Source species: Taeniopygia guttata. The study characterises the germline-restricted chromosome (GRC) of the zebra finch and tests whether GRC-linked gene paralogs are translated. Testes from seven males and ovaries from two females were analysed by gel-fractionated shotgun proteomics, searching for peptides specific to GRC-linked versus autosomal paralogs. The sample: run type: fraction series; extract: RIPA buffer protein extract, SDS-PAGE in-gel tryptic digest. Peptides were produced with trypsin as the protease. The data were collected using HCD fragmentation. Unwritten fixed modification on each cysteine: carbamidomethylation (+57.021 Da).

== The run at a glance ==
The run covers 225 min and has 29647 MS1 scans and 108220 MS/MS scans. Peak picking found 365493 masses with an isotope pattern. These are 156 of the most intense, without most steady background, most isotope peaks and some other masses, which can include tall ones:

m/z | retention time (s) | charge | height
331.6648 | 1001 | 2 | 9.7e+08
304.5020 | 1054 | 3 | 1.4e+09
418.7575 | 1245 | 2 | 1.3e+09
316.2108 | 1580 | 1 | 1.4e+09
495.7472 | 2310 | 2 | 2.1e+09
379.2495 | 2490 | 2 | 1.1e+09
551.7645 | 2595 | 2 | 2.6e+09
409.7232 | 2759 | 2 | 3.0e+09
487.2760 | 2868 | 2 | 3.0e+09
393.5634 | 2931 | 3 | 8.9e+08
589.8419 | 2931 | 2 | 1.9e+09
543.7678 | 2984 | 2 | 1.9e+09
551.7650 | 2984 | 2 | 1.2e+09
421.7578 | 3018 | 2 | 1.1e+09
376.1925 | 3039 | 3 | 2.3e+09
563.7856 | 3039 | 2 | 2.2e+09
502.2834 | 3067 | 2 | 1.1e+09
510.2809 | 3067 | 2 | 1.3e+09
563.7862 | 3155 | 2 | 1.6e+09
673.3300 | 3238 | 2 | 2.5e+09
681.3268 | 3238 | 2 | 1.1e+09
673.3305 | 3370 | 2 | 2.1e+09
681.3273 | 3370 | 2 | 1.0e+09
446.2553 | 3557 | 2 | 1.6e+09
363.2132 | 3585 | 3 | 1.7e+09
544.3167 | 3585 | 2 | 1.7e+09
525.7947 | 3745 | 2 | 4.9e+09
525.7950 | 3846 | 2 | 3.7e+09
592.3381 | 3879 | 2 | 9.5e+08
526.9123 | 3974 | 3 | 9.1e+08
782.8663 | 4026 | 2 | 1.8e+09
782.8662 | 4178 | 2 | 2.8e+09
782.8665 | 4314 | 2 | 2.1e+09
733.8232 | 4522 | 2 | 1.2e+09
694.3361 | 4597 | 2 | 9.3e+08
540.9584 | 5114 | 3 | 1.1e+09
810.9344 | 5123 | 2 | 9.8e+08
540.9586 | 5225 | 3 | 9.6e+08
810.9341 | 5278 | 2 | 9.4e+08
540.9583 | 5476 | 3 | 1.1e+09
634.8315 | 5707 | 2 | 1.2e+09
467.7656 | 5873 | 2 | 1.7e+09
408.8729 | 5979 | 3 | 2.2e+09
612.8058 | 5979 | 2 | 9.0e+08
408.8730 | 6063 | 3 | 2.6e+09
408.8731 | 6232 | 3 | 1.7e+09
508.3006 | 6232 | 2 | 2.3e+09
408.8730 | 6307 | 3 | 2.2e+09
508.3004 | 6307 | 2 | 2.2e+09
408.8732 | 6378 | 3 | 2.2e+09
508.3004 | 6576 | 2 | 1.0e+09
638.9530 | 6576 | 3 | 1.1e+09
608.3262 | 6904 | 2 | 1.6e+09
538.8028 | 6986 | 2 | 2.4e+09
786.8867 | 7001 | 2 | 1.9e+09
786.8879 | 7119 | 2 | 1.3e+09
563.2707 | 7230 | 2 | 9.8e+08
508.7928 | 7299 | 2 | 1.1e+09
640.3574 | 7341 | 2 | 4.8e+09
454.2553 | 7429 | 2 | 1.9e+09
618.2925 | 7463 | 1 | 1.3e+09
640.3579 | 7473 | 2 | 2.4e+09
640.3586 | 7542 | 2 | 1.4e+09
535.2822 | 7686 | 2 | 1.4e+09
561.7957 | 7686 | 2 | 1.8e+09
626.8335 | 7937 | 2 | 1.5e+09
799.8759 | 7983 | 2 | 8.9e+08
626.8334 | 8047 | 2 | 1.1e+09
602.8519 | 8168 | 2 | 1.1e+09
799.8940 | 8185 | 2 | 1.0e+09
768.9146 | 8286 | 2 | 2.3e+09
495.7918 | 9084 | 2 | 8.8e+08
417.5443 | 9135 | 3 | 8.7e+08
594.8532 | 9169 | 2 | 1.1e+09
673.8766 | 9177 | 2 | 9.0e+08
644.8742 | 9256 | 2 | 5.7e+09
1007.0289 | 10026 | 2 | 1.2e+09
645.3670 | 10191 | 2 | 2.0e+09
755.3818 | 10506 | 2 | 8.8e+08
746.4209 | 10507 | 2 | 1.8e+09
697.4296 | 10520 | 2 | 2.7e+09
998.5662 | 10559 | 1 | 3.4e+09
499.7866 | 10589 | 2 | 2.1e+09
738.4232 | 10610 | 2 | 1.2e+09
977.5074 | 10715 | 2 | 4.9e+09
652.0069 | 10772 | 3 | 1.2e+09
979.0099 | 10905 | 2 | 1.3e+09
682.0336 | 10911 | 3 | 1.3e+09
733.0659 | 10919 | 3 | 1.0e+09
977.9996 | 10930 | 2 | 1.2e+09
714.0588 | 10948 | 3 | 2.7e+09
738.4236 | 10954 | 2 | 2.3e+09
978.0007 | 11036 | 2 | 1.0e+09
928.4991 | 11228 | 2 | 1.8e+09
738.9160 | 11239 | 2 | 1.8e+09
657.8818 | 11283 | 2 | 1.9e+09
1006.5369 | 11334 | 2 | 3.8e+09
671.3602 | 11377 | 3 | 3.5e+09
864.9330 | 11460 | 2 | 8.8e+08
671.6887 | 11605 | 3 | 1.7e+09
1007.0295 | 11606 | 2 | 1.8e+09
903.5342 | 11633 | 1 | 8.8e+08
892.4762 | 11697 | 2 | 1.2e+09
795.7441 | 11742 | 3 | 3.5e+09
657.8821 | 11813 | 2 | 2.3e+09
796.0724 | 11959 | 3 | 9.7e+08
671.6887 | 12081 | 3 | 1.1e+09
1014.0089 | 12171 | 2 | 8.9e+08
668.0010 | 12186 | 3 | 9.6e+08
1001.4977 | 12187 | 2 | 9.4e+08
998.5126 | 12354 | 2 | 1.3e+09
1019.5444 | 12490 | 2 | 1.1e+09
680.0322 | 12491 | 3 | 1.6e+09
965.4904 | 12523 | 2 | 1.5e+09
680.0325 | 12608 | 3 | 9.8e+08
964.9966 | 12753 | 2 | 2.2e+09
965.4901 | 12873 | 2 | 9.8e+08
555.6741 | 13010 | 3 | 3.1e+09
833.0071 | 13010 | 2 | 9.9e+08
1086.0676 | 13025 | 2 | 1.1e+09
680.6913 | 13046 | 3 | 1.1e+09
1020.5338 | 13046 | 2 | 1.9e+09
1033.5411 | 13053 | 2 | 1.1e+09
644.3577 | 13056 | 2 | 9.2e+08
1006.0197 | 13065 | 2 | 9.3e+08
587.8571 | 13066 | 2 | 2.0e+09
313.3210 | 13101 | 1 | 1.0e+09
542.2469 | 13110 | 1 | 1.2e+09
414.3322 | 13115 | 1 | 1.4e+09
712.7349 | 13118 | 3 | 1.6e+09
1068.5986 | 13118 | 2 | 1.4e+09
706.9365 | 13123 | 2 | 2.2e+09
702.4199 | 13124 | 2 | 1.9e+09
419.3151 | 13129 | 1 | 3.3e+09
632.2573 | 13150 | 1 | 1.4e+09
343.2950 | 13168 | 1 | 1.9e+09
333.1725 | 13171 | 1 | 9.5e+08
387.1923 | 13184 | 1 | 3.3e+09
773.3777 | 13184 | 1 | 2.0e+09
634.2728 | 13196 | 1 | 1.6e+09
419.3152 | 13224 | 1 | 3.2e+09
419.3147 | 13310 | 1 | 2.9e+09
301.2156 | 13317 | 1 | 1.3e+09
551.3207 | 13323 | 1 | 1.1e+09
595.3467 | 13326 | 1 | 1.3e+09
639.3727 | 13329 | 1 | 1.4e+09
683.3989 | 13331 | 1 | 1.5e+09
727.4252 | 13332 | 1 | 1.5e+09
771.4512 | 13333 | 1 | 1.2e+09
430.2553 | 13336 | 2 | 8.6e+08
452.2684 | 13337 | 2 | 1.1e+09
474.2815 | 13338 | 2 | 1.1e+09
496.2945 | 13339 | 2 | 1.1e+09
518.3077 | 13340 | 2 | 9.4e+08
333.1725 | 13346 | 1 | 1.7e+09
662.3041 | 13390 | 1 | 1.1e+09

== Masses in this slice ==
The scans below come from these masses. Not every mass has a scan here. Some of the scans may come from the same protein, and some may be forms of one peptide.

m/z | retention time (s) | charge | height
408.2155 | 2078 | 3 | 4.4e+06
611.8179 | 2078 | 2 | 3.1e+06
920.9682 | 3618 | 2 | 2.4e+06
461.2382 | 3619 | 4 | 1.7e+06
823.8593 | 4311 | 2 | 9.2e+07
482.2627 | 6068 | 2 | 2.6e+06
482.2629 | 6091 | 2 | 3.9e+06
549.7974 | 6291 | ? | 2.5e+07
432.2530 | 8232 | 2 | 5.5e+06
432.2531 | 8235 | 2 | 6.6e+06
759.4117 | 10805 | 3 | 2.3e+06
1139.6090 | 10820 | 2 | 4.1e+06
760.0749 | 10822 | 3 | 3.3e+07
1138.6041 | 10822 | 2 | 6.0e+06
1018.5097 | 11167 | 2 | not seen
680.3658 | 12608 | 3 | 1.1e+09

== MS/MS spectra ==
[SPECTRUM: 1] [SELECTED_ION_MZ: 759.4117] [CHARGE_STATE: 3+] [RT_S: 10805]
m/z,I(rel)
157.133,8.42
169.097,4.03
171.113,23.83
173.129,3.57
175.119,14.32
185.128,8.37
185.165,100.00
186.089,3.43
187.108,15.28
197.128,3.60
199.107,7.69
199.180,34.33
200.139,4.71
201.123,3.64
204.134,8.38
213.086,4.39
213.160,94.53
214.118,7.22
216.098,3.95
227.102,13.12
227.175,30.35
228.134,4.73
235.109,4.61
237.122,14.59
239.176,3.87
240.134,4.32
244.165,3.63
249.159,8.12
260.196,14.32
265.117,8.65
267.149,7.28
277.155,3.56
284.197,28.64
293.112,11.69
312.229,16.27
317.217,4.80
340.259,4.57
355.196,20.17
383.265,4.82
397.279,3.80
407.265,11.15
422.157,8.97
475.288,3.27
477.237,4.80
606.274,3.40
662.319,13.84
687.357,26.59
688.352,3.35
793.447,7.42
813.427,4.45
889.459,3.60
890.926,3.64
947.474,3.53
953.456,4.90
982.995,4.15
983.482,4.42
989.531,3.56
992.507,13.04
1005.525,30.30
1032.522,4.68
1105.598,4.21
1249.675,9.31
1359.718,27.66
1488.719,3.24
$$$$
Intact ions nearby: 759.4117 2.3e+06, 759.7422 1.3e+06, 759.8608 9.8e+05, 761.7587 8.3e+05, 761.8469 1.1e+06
Annotation:
260.196 → y2 +LK
407.265 → y3 +F
204.134 → y3++
793.447 → y7
1005.525 → y9 +PD
1359.718 → y12 +PEK
890.926 → y15++ +YEE
947.474 → y16++ +L
982.995 → y17++ +A
1032.522 → y18++ +V
213.160 → b2 +VL
312.229 → b3 +V
383.265 → b4 +A
185.165 → a2
157.133 → int(AL-CO)
171.113 → int(VA)
185.128 → int(AL)
199.107 → int(EP-CO)
213.086 → int(PD)
227.102 → int(EP)
249.159 → int(LY-CO)
265.117 → int(YE-CO)
277.155 → int(LY)
284.197 → int(LVA)
293.112 → int(YE)
355.196 → int(PEK)
397.279 → int(LVAL)
422.157 → int(YEE)
477.237 → int(ALYE)
Best match: VLVALYEEPEKPDSALDFLK
Chance of being right: 90%
Protein: Ras-related GTP-binding protein (RRAGC, H0YT84)

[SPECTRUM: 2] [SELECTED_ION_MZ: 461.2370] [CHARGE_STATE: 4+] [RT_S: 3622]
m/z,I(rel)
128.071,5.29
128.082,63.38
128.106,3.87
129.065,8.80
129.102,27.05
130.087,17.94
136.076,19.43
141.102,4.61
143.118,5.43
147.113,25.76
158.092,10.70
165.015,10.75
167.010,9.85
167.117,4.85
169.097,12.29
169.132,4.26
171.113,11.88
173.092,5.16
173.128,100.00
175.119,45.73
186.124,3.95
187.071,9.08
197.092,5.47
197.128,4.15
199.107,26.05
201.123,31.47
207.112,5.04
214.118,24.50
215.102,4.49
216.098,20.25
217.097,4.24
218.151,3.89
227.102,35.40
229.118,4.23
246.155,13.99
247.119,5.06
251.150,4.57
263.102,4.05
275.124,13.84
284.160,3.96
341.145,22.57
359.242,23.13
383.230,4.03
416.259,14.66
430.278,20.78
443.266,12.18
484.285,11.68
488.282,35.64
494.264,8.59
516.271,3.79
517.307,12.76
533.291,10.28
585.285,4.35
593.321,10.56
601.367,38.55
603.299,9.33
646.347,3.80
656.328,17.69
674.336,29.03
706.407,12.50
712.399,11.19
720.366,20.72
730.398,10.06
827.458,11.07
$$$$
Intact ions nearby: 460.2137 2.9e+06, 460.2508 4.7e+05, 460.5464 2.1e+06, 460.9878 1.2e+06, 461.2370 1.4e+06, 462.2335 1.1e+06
Annotation:
175.119 → y1 +R
359.242 → y3 +AL
488.282 → y4 +E
601.367 → y5 +I
730.398 → y6 +E
827.458 → y7 +P
275.124 → b2 +HH
516.271 → b5 +LGA
603.299 → b6 +S
674.336 → b7 +A
158.092 → y1-NH3
712.399 → y6-H2O
214.118 → b4-H2O++
585.285 → b6-H2O
656.328 → b7-H2O
216.098 → int(GAS)
341.145 → int(PEN)
Best match: HHLGASAPENPEIEALR at M+1
Chance of being right: 85%
Close rivals: HHLGASAPEN[Deamidated]PEIEALR 10%
Deamidation and a 13C precursor both add about 1 Da.
Protein: Ras-related GTP-binding protein (RRAGC, H0YT84)

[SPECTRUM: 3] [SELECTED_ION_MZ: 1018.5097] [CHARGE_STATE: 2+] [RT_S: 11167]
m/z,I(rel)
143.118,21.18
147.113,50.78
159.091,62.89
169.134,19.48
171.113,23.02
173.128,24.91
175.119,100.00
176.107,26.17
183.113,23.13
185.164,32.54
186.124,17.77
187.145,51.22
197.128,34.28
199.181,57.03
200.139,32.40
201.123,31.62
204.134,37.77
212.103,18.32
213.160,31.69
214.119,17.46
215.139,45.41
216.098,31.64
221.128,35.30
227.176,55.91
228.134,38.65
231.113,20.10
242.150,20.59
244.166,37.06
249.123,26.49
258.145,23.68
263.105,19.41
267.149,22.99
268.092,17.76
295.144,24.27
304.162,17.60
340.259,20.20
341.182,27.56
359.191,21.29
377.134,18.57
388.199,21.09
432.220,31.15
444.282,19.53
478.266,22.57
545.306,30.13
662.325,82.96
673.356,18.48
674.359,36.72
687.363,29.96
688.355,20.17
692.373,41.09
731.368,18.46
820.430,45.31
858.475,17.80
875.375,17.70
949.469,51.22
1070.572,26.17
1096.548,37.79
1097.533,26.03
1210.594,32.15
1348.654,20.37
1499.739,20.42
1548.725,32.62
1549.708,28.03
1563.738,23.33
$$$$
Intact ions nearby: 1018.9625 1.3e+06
Annotation:
147.113 → y1 +K
674.359 → y5
858.475 → y7 +AI
1348.654 → y11
1563.738 → y13 +SQ
215.139 → b2 +TL
359.191 → b4 +SG
687.363 → b7 +ISQ
1499.739 → y13-CH4SO
197.128 → b2-H2O
341.182 → b4-H2O
187.145 → a2
258.145 → int(LSG)
159.091 → imm(W)
Best match: TLSGISQDDLM[Oxidation]AINNWIK at M+1
Chance of being right: 85%
Close rivals: something else 15%
Protein: Serpin family F member 2 (SERPINF2, H0Z5Q3)

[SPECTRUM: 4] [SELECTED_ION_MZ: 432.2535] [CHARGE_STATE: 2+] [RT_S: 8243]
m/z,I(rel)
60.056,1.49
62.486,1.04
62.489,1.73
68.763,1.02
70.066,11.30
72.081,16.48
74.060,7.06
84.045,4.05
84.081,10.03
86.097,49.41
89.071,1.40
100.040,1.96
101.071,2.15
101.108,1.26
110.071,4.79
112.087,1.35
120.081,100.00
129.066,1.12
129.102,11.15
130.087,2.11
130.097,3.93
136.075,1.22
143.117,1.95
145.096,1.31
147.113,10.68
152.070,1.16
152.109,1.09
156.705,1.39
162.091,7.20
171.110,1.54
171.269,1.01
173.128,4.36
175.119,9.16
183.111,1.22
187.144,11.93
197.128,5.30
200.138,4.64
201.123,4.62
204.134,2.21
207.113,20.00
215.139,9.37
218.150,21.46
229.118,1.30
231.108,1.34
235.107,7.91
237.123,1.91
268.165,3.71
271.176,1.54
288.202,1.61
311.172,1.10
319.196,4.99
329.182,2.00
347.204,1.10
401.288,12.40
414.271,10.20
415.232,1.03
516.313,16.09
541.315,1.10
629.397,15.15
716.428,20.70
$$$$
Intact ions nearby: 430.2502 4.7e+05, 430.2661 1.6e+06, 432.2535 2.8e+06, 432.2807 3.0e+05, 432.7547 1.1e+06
Annotation:
175.119 → y1 +R
288.202 → y2 +L
401.288 → y3 +L
516.313 → y4 +D
629.397 → y5 +I
716.428 → y6 +S
235.107 → b2 +FS
271.176 → y2-NH3
207.113 → a2
173.128 → int(SI-CO)
183.111 → int(SI-H2O)
201.123 → int(SI)
229.118 → int(ID)
86.097 → imm(L/I)
112.087 → imm(R-NH3)
120.081 → imm(F)
Best match: FSIDLLR
Chance of being right: 50%
Close rivals: FSIDIIR 50%
Leucine and isoleucine cannot be told apart here.
Protein: Serpin family F member 2 (SERPINF2, H0Z5Q3)

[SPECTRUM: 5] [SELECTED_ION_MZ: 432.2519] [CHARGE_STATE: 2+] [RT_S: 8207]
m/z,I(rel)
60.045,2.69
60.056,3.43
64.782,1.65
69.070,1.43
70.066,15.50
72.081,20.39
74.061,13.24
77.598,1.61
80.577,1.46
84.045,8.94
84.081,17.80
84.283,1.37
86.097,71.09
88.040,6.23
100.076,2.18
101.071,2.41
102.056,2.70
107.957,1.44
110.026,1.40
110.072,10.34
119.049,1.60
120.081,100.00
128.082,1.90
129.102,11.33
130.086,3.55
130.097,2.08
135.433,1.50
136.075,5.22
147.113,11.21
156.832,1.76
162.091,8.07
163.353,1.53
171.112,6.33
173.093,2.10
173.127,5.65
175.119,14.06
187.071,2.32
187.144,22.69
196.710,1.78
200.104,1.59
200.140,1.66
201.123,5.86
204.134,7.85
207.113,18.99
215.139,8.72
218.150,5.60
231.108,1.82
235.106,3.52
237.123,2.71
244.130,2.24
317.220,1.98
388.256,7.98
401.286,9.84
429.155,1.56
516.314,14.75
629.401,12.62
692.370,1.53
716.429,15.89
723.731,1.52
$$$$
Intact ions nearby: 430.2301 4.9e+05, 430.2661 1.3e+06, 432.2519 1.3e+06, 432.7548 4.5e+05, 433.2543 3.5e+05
Annotation:
175.119 → y1 +R
401.286 → y3 +LL
516.314 → y4 +D
629.401 → y5 +I
716.429 → y6 +S
235.106 → b2 +FS
207.113 → a2
173.127 → int(SI-CO)
201.123 → int(SI)
60.045 → imm(S)
86.097 → imm(L/I)
88.040 → imm(D)
120.081 → imm(F)
Best match: FSIDLLR
Chance of being right: 50%
Close rivals: FSIDIIR 50%
Leucine and isoleucine cannot be told apart here.
Protein: Serpin family F member 2 (SERPINF2, H0Z5Q3)

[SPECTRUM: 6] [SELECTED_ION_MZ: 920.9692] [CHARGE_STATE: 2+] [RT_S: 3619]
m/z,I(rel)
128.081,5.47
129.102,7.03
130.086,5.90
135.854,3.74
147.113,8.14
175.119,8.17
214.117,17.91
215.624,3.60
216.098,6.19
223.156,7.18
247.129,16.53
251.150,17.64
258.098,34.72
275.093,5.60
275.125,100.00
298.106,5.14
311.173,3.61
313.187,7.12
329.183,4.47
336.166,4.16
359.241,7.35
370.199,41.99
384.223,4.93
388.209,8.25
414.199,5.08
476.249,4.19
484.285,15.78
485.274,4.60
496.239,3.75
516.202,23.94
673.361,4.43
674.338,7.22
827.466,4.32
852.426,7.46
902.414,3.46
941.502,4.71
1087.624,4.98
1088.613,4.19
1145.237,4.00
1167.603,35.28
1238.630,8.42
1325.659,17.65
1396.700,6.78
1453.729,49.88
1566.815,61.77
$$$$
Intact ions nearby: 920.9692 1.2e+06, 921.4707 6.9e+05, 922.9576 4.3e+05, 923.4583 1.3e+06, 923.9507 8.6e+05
Annotation:
175.119 → y1 +R
359.241 → y3 +AL
827.466 → y7
941.502 → y8 +N
1167.603 → y10 +PE
1238.630 → y11 +A
1325.659 → y12 +S
1396.700 → y13 +A
1453.729 → y14 +G
1566.815 → y15 +L
852.426 → y16++ +H
275.125 → b2 +HH
388.209 → b3 +L
674.338 → b7
370.199 → b3-H2O
247.129 → a2
216.098 → int(GAS)
223.156 → int(HL-CO)
251.150 → int(HL)
329.183 → int(LGAS)
Best match: HHLGASAPENPEIEALR
Chance of being right: 99%
Protein: Ras-related GTP-binding protein (RRAGC, H0YT84)

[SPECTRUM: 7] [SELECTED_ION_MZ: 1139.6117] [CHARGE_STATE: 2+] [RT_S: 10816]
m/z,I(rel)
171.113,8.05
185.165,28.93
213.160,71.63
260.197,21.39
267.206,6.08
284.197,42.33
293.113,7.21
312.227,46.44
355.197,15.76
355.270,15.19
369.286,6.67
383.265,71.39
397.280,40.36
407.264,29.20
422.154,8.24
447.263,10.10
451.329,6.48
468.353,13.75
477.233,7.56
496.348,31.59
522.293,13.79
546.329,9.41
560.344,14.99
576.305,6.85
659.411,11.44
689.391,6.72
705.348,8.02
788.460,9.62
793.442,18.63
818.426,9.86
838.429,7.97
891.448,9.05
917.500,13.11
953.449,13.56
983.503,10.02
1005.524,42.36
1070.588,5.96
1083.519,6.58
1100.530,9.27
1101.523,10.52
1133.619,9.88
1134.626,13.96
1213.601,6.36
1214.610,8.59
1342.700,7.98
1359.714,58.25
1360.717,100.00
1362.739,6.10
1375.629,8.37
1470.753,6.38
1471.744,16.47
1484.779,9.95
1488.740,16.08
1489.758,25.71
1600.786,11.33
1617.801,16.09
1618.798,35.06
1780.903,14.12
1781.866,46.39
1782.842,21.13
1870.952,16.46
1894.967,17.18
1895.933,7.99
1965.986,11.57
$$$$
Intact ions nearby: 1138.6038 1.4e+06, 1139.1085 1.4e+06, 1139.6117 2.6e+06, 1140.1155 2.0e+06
Annotation:
260.197 → y2 +LK
407.264 → y3 +F
522.293 → y4 +D
793.442 → y7 +SAL
1005.524 → y9 +PD
1133.619 → y10 +K
1359.714 → y12 +PE
1617.801 → y14 +EE
213.160 → b2 +VL
312.227 → b3 +V
383.265 → b4 +A
496.348 → b5 +L
659.411 → b6 +Y
788.460 → b7 +E
917.500 → b8 +E
689.391 → y6-NH3
891.448 → y8-NH3
1470.753 → y13-H2O
1600.786 → y14-NH3
185.165 → a2
355.270 → a4
468.353 → a5
171.113 → int(VA)
284.197 → int(LVA)
293.113 → int(YE)
355.197 → int(PEK)
397.280 → int(LVAL)
422.154 → int(YEE)
447.263 → int(VALY)
477.233 → int(ALYE)
1134.626 → y10 iso1
1360.717 → y12 iso1
1618.798 → y14 iso1
Best match: VLVALYEEPEKPDSALDFLK at M+2
Chance of being right: 99%
Protein: Ras-related GTP-binding protein (RRAGC, H0YT84)

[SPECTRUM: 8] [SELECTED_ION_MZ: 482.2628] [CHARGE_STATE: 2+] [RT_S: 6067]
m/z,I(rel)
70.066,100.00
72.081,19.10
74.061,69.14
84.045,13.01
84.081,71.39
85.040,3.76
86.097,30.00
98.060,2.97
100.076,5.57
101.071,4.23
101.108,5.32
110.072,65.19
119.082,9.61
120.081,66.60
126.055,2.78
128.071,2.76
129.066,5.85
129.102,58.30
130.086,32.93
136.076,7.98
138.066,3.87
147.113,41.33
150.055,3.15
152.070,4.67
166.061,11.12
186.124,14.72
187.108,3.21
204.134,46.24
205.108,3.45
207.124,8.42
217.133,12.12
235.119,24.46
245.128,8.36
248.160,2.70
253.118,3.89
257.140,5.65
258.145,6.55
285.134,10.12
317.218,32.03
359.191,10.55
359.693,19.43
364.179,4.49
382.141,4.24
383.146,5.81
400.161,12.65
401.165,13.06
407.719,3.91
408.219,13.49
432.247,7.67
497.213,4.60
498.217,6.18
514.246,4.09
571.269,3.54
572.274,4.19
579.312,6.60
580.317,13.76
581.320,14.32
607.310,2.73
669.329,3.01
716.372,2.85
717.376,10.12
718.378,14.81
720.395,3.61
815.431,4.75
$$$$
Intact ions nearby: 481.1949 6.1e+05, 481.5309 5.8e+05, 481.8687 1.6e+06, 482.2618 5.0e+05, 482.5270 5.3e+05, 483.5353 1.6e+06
Annotation:
147.113 → y1 +K
248.160 → y2 +T
607.310 → y5 +DML
720.395 → y6 +L
716.372 → b7
129.102 → y1-H2O
130.086 → y1-NH3
72.081 → imm(V)
74.061 → imm(T)
84.081 → imm(K-NH3)
86.097 → imm(L/I)
101.108 → imm(K)
Best match: SGVLDMLTK
Chance of being right: 90%
Protein: Ras-related GTP-binding protein (RRAGC, H0YT84)

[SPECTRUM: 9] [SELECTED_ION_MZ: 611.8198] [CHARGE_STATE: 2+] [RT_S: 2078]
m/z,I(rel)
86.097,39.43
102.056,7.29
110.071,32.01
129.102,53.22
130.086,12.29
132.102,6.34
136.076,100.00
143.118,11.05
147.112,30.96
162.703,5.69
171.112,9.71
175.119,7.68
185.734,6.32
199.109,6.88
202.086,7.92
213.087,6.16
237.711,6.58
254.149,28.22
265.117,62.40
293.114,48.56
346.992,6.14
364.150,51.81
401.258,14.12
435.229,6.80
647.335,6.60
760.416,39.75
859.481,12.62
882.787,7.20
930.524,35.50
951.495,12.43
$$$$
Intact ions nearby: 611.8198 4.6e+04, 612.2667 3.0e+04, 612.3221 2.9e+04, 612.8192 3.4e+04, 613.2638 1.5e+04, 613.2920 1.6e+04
Annotation:
147.112 → y1 +K
647.335 → y5
760.416 → y6 +L
859.481 → y7 +V
930.524 → y8 +A
293.114 → b2 +YE
364.150 → b3 +A
129.102 → y1-H2O
130.086 → y1-NH3
265.117 → a2
143.118 → int(AV-CO)
171.112 → int(AV)
86.097 → imm(L/I)
102.056 → imm(E)
136.076 → imm(Y)
Best match: YEAVLEENKK
Chance of being right: 95%
Protein: Ras-related GTP-binding protein (RRAGC, H0YT84)

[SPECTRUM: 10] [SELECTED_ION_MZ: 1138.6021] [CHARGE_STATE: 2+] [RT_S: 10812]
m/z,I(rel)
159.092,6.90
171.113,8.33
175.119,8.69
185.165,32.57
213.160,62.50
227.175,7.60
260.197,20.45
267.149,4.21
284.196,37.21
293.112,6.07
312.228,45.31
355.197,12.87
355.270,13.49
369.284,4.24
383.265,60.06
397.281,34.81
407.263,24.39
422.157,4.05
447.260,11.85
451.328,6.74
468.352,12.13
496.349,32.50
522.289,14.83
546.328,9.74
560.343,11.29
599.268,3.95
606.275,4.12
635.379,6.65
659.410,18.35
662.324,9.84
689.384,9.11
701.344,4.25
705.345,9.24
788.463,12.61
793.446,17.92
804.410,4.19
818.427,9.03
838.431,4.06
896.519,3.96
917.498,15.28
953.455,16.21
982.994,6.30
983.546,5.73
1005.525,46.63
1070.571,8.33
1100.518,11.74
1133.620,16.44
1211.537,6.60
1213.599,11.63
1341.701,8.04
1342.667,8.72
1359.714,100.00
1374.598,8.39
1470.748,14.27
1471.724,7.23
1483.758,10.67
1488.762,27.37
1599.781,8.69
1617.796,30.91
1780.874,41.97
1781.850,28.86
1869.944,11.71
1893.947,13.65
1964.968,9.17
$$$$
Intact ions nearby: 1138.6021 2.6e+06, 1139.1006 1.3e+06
Same neutral mass as scan 1, at another charge and at about the same time. Recurring here: that scan's b3, b4, y2, y3, y7, y9, y12 and y17++.
Annotation:
260.197 → y2 +LK
407.263 → y3 +F
522.289 → y4 +D
635.379 → y5 +L
793.446 → y7 +SA
1005.525 → y9 +PD
1133.620 → y10 +K
1359.714 → y12 +PE
1488.762 → y13 +E
1617.796 → y14 +E
1780.874 → y15 +Y
1893.947 → y16 +L
1964.968 → y17 +A
982.994 → y17++
213.160 → b2 +VL
312.228 → b3 +V
383.265 → b4 +A
496.349 → b5 +L
659.410 → b6 +Y
788.463 → b7 +E
917.498 → b8 +E
1483.758 → b13
1869.944 → b17
689.384 → y6-NH3
1341.701 → y12-H2O
1470.748 → y13-H2O
1471.724 → y13-NH3
1599.781 → y14-H2O
185.165 → a2
355.270 → a4
468.352 → a5
171.113 → int(VA)
284.196 → int(LVA)
293.112 → int(YE)
355.197 → int(PEK)
397.281 → int(LVAL)
422.157 → int(YEE)
447.260 → int(VALY)
599.268 → int(PDSALD)
Best match: VLVALYEEPEKPDSALDFLK
Chance of being right: 99%
Protein: Ras-related GTP-binding protein (RRAGC, H0YT84)

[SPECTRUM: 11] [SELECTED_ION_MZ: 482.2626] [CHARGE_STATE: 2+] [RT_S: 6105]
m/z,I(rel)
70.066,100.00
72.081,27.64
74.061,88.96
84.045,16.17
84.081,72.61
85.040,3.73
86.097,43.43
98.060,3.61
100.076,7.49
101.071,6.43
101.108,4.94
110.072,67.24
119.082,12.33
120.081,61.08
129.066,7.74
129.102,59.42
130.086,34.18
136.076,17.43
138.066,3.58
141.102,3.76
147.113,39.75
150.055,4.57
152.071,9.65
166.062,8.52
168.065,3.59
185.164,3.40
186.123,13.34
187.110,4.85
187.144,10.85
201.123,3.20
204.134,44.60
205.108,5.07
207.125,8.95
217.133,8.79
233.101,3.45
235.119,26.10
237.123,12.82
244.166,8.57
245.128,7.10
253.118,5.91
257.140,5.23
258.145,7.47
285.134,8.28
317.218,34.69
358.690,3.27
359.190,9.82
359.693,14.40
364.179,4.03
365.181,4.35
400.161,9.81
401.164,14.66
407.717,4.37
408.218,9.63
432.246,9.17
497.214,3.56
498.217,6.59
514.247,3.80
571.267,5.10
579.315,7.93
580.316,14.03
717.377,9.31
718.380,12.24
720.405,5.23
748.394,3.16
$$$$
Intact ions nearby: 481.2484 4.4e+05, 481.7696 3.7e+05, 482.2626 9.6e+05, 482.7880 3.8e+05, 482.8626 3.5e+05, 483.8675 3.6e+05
Annotation:
147.113 → y1 +K
720.405 → y6
129.102 → y1-H2O
130.086 → y1-NH3
72.081 → imm(V)
74.061 → imm(T)
84.081 → imm(K-NH3)
86.097 → imm(L/I)
101.108 → imm(K)
Best match: SGVLDMLTK
Chance of being right: 90%
Protein: Ras-related GTP-binding protein (RRAGC, H0YT84)

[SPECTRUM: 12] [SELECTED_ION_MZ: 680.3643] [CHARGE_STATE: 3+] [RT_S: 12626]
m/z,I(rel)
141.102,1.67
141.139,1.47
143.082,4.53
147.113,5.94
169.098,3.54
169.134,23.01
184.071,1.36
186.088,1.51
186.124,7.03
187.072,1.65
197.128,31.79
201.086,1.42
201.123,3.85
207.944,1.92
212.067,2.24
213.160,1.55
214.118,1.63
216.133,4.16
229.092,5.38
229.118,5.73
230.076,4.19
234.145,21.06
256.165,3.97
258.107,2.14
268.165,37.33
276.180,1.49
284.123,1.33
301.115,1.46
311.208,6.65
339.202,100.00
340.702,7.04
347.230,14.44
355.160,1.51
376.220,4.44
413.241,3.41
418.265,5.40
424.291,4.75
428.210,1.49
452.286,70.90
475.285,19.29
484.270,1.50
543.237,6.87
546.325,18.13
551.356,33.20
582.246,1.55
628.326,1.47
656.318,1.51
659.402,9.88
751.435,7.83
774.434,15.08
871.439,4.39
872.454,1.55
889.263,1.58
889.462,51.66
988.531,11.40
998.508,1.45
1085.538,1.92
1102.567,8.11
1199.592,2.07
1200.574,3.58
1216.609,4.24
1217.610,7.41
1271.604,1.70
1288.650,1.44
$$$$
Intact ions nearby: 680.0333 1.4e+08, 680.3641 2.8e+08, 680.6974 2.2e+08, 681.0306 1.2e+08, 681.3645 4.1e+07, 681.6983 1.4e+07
Annotation: no ion series assigned
Best match: no reliable match

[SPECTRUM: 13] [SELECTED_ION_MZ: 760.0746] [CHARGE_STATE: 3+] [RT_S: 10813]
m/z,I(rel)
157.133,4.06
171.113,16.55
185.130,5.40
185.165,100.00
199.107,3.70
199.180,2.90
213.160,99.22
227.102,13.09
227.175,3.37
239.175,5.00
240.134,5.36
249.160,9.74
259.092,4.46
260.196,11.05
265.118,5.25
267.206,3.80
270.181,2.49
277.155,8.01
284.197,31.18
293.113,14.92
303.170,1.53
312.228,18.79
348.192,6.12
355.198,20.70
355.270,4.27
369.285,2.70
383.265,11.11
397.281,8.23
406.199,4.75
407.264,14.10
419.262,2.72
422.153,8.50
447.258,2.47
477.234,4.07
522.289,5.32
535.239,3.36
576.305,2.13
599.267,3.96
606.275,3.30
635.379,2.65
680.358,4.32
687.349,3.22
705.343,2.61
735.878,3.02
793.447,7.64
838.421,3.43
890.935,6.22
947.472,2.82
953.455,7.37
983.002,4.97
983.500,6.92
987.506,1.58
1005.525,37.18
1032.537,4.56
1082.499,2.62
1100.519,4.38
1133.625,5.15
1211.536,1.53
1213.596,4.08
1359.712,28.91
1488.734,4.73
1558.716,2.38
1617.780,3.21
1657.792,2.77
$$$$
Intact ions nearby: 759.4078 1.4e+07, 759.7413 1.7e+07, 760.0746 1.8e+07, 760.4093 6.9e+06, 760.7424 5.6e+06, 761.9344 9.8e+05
Annotation:
260.196 → y2 +LK
407.264 → y3 +F
522.289 → y4 +D
635.379 → y5 +L
793.447 → y7 +SA
1005.525 → y9 +PD
1133.625 → y10 +K
1359.712 → y12 +PE
680.358 → y12++
1488.734 → y13 +E
1617.780 → y14 +E
890.935 → y15++ +Y
947.472 → y16++ +L
983.002 → y17++ +A
1032.537 → y18++ +V
213.160 → b2 +VL
312.228 → b3 +V
383.265 → b4 +A
987.506 → y9-H2O
735.878 → y13-H2O++
185.165 → a2
355.270 → a4
157.133 → int(AL-CO)
171.113 → int(VA)
185.130 → int(AL)
199.107 → int(EP-CO)
227.102 → int(EP)
249.160 → int(LY-CO)
259.092 → int(EE)
265.118 → int(YE-CO)
277.155 → int(LY)
284.197 → int(LVA)
293.113 → int(YE)
348.192 → int(ALY)
355.198 → int(PEK)
397.281 → int(LVAL)
406.199 → int(LYE)
422.153 → int(YEE)
447.258 → int(VALY)
477.234 → int(ALYE)
535.239 → int(LYEE)
599.267 → int(PDSALD)
983.500 → y17++ iso1
Best match: VLVALYEEPEKPDSALDFLK at M+2
Chance of being right: 99%
Protein: Ras-related GTP-binding protein (RRAGC, H0YT84)

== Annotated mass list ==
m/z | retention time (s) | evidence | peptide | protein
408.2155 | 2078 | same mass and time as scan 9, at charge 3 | YEAVLEENKK | RRAGC
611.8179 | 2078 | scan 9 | YEAVLEENKK | RRAGC
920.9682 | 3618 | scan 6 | HHLGASAPENPEIEALR | RRAGC
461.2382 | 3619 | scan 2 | HHLGASAPENPEIEALR at M+1 | RRAGC
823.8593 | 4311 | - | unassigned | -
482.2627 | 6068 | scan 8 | SGVLDMLTK | RRAGC
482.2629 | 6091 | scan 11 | SGVLDMLTK | RRAGC
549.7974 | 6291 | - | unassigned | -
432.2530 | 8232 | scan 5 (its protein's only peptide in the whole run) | FSIDLLR (I or L uncertain) | SERPINF2 (rests on one peptide)
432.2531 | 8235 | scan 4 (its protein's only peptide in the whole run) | FSIDLLR (I or L uncertain) | SERPINF2 (rests on one peptide)
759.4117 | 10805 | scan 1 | VLVALYEEPEKPDSALDFLK | RRAGC
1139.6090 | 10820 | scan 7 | VLVALYEEPEKPDSALDFLK at M+2 | RRAGC
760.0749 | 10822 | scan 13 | VLVALYEEPEKPDSALDFLK at M+2 | RRAGC
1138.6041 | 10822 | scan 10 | VLVALYEEPEKPDSALDFLK | RRAGC
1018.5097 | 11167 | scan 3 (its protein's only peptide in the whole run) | TLSGISQDDLM[Oxidation]AINNWIK at M+1 | SERPINF2 (rests on one peptide)
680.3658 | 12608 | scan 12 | unassigned | -

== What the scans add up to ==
- Scans 1, 2, 6, 7, 8, 9, 10, 11 and 13: 4 peptides of Ras-related GTP-binding protein (RRAGC, H0YT84). These scans cover residues 21-66 and 76-85 of its 409 residues.
- Scans 3, 4 and 5: 2 peptides of Serpin family F member 2 (SERPINF2, H0Z5Q3). These scans cover residues 143-149 and 246-263 of its 516 residues.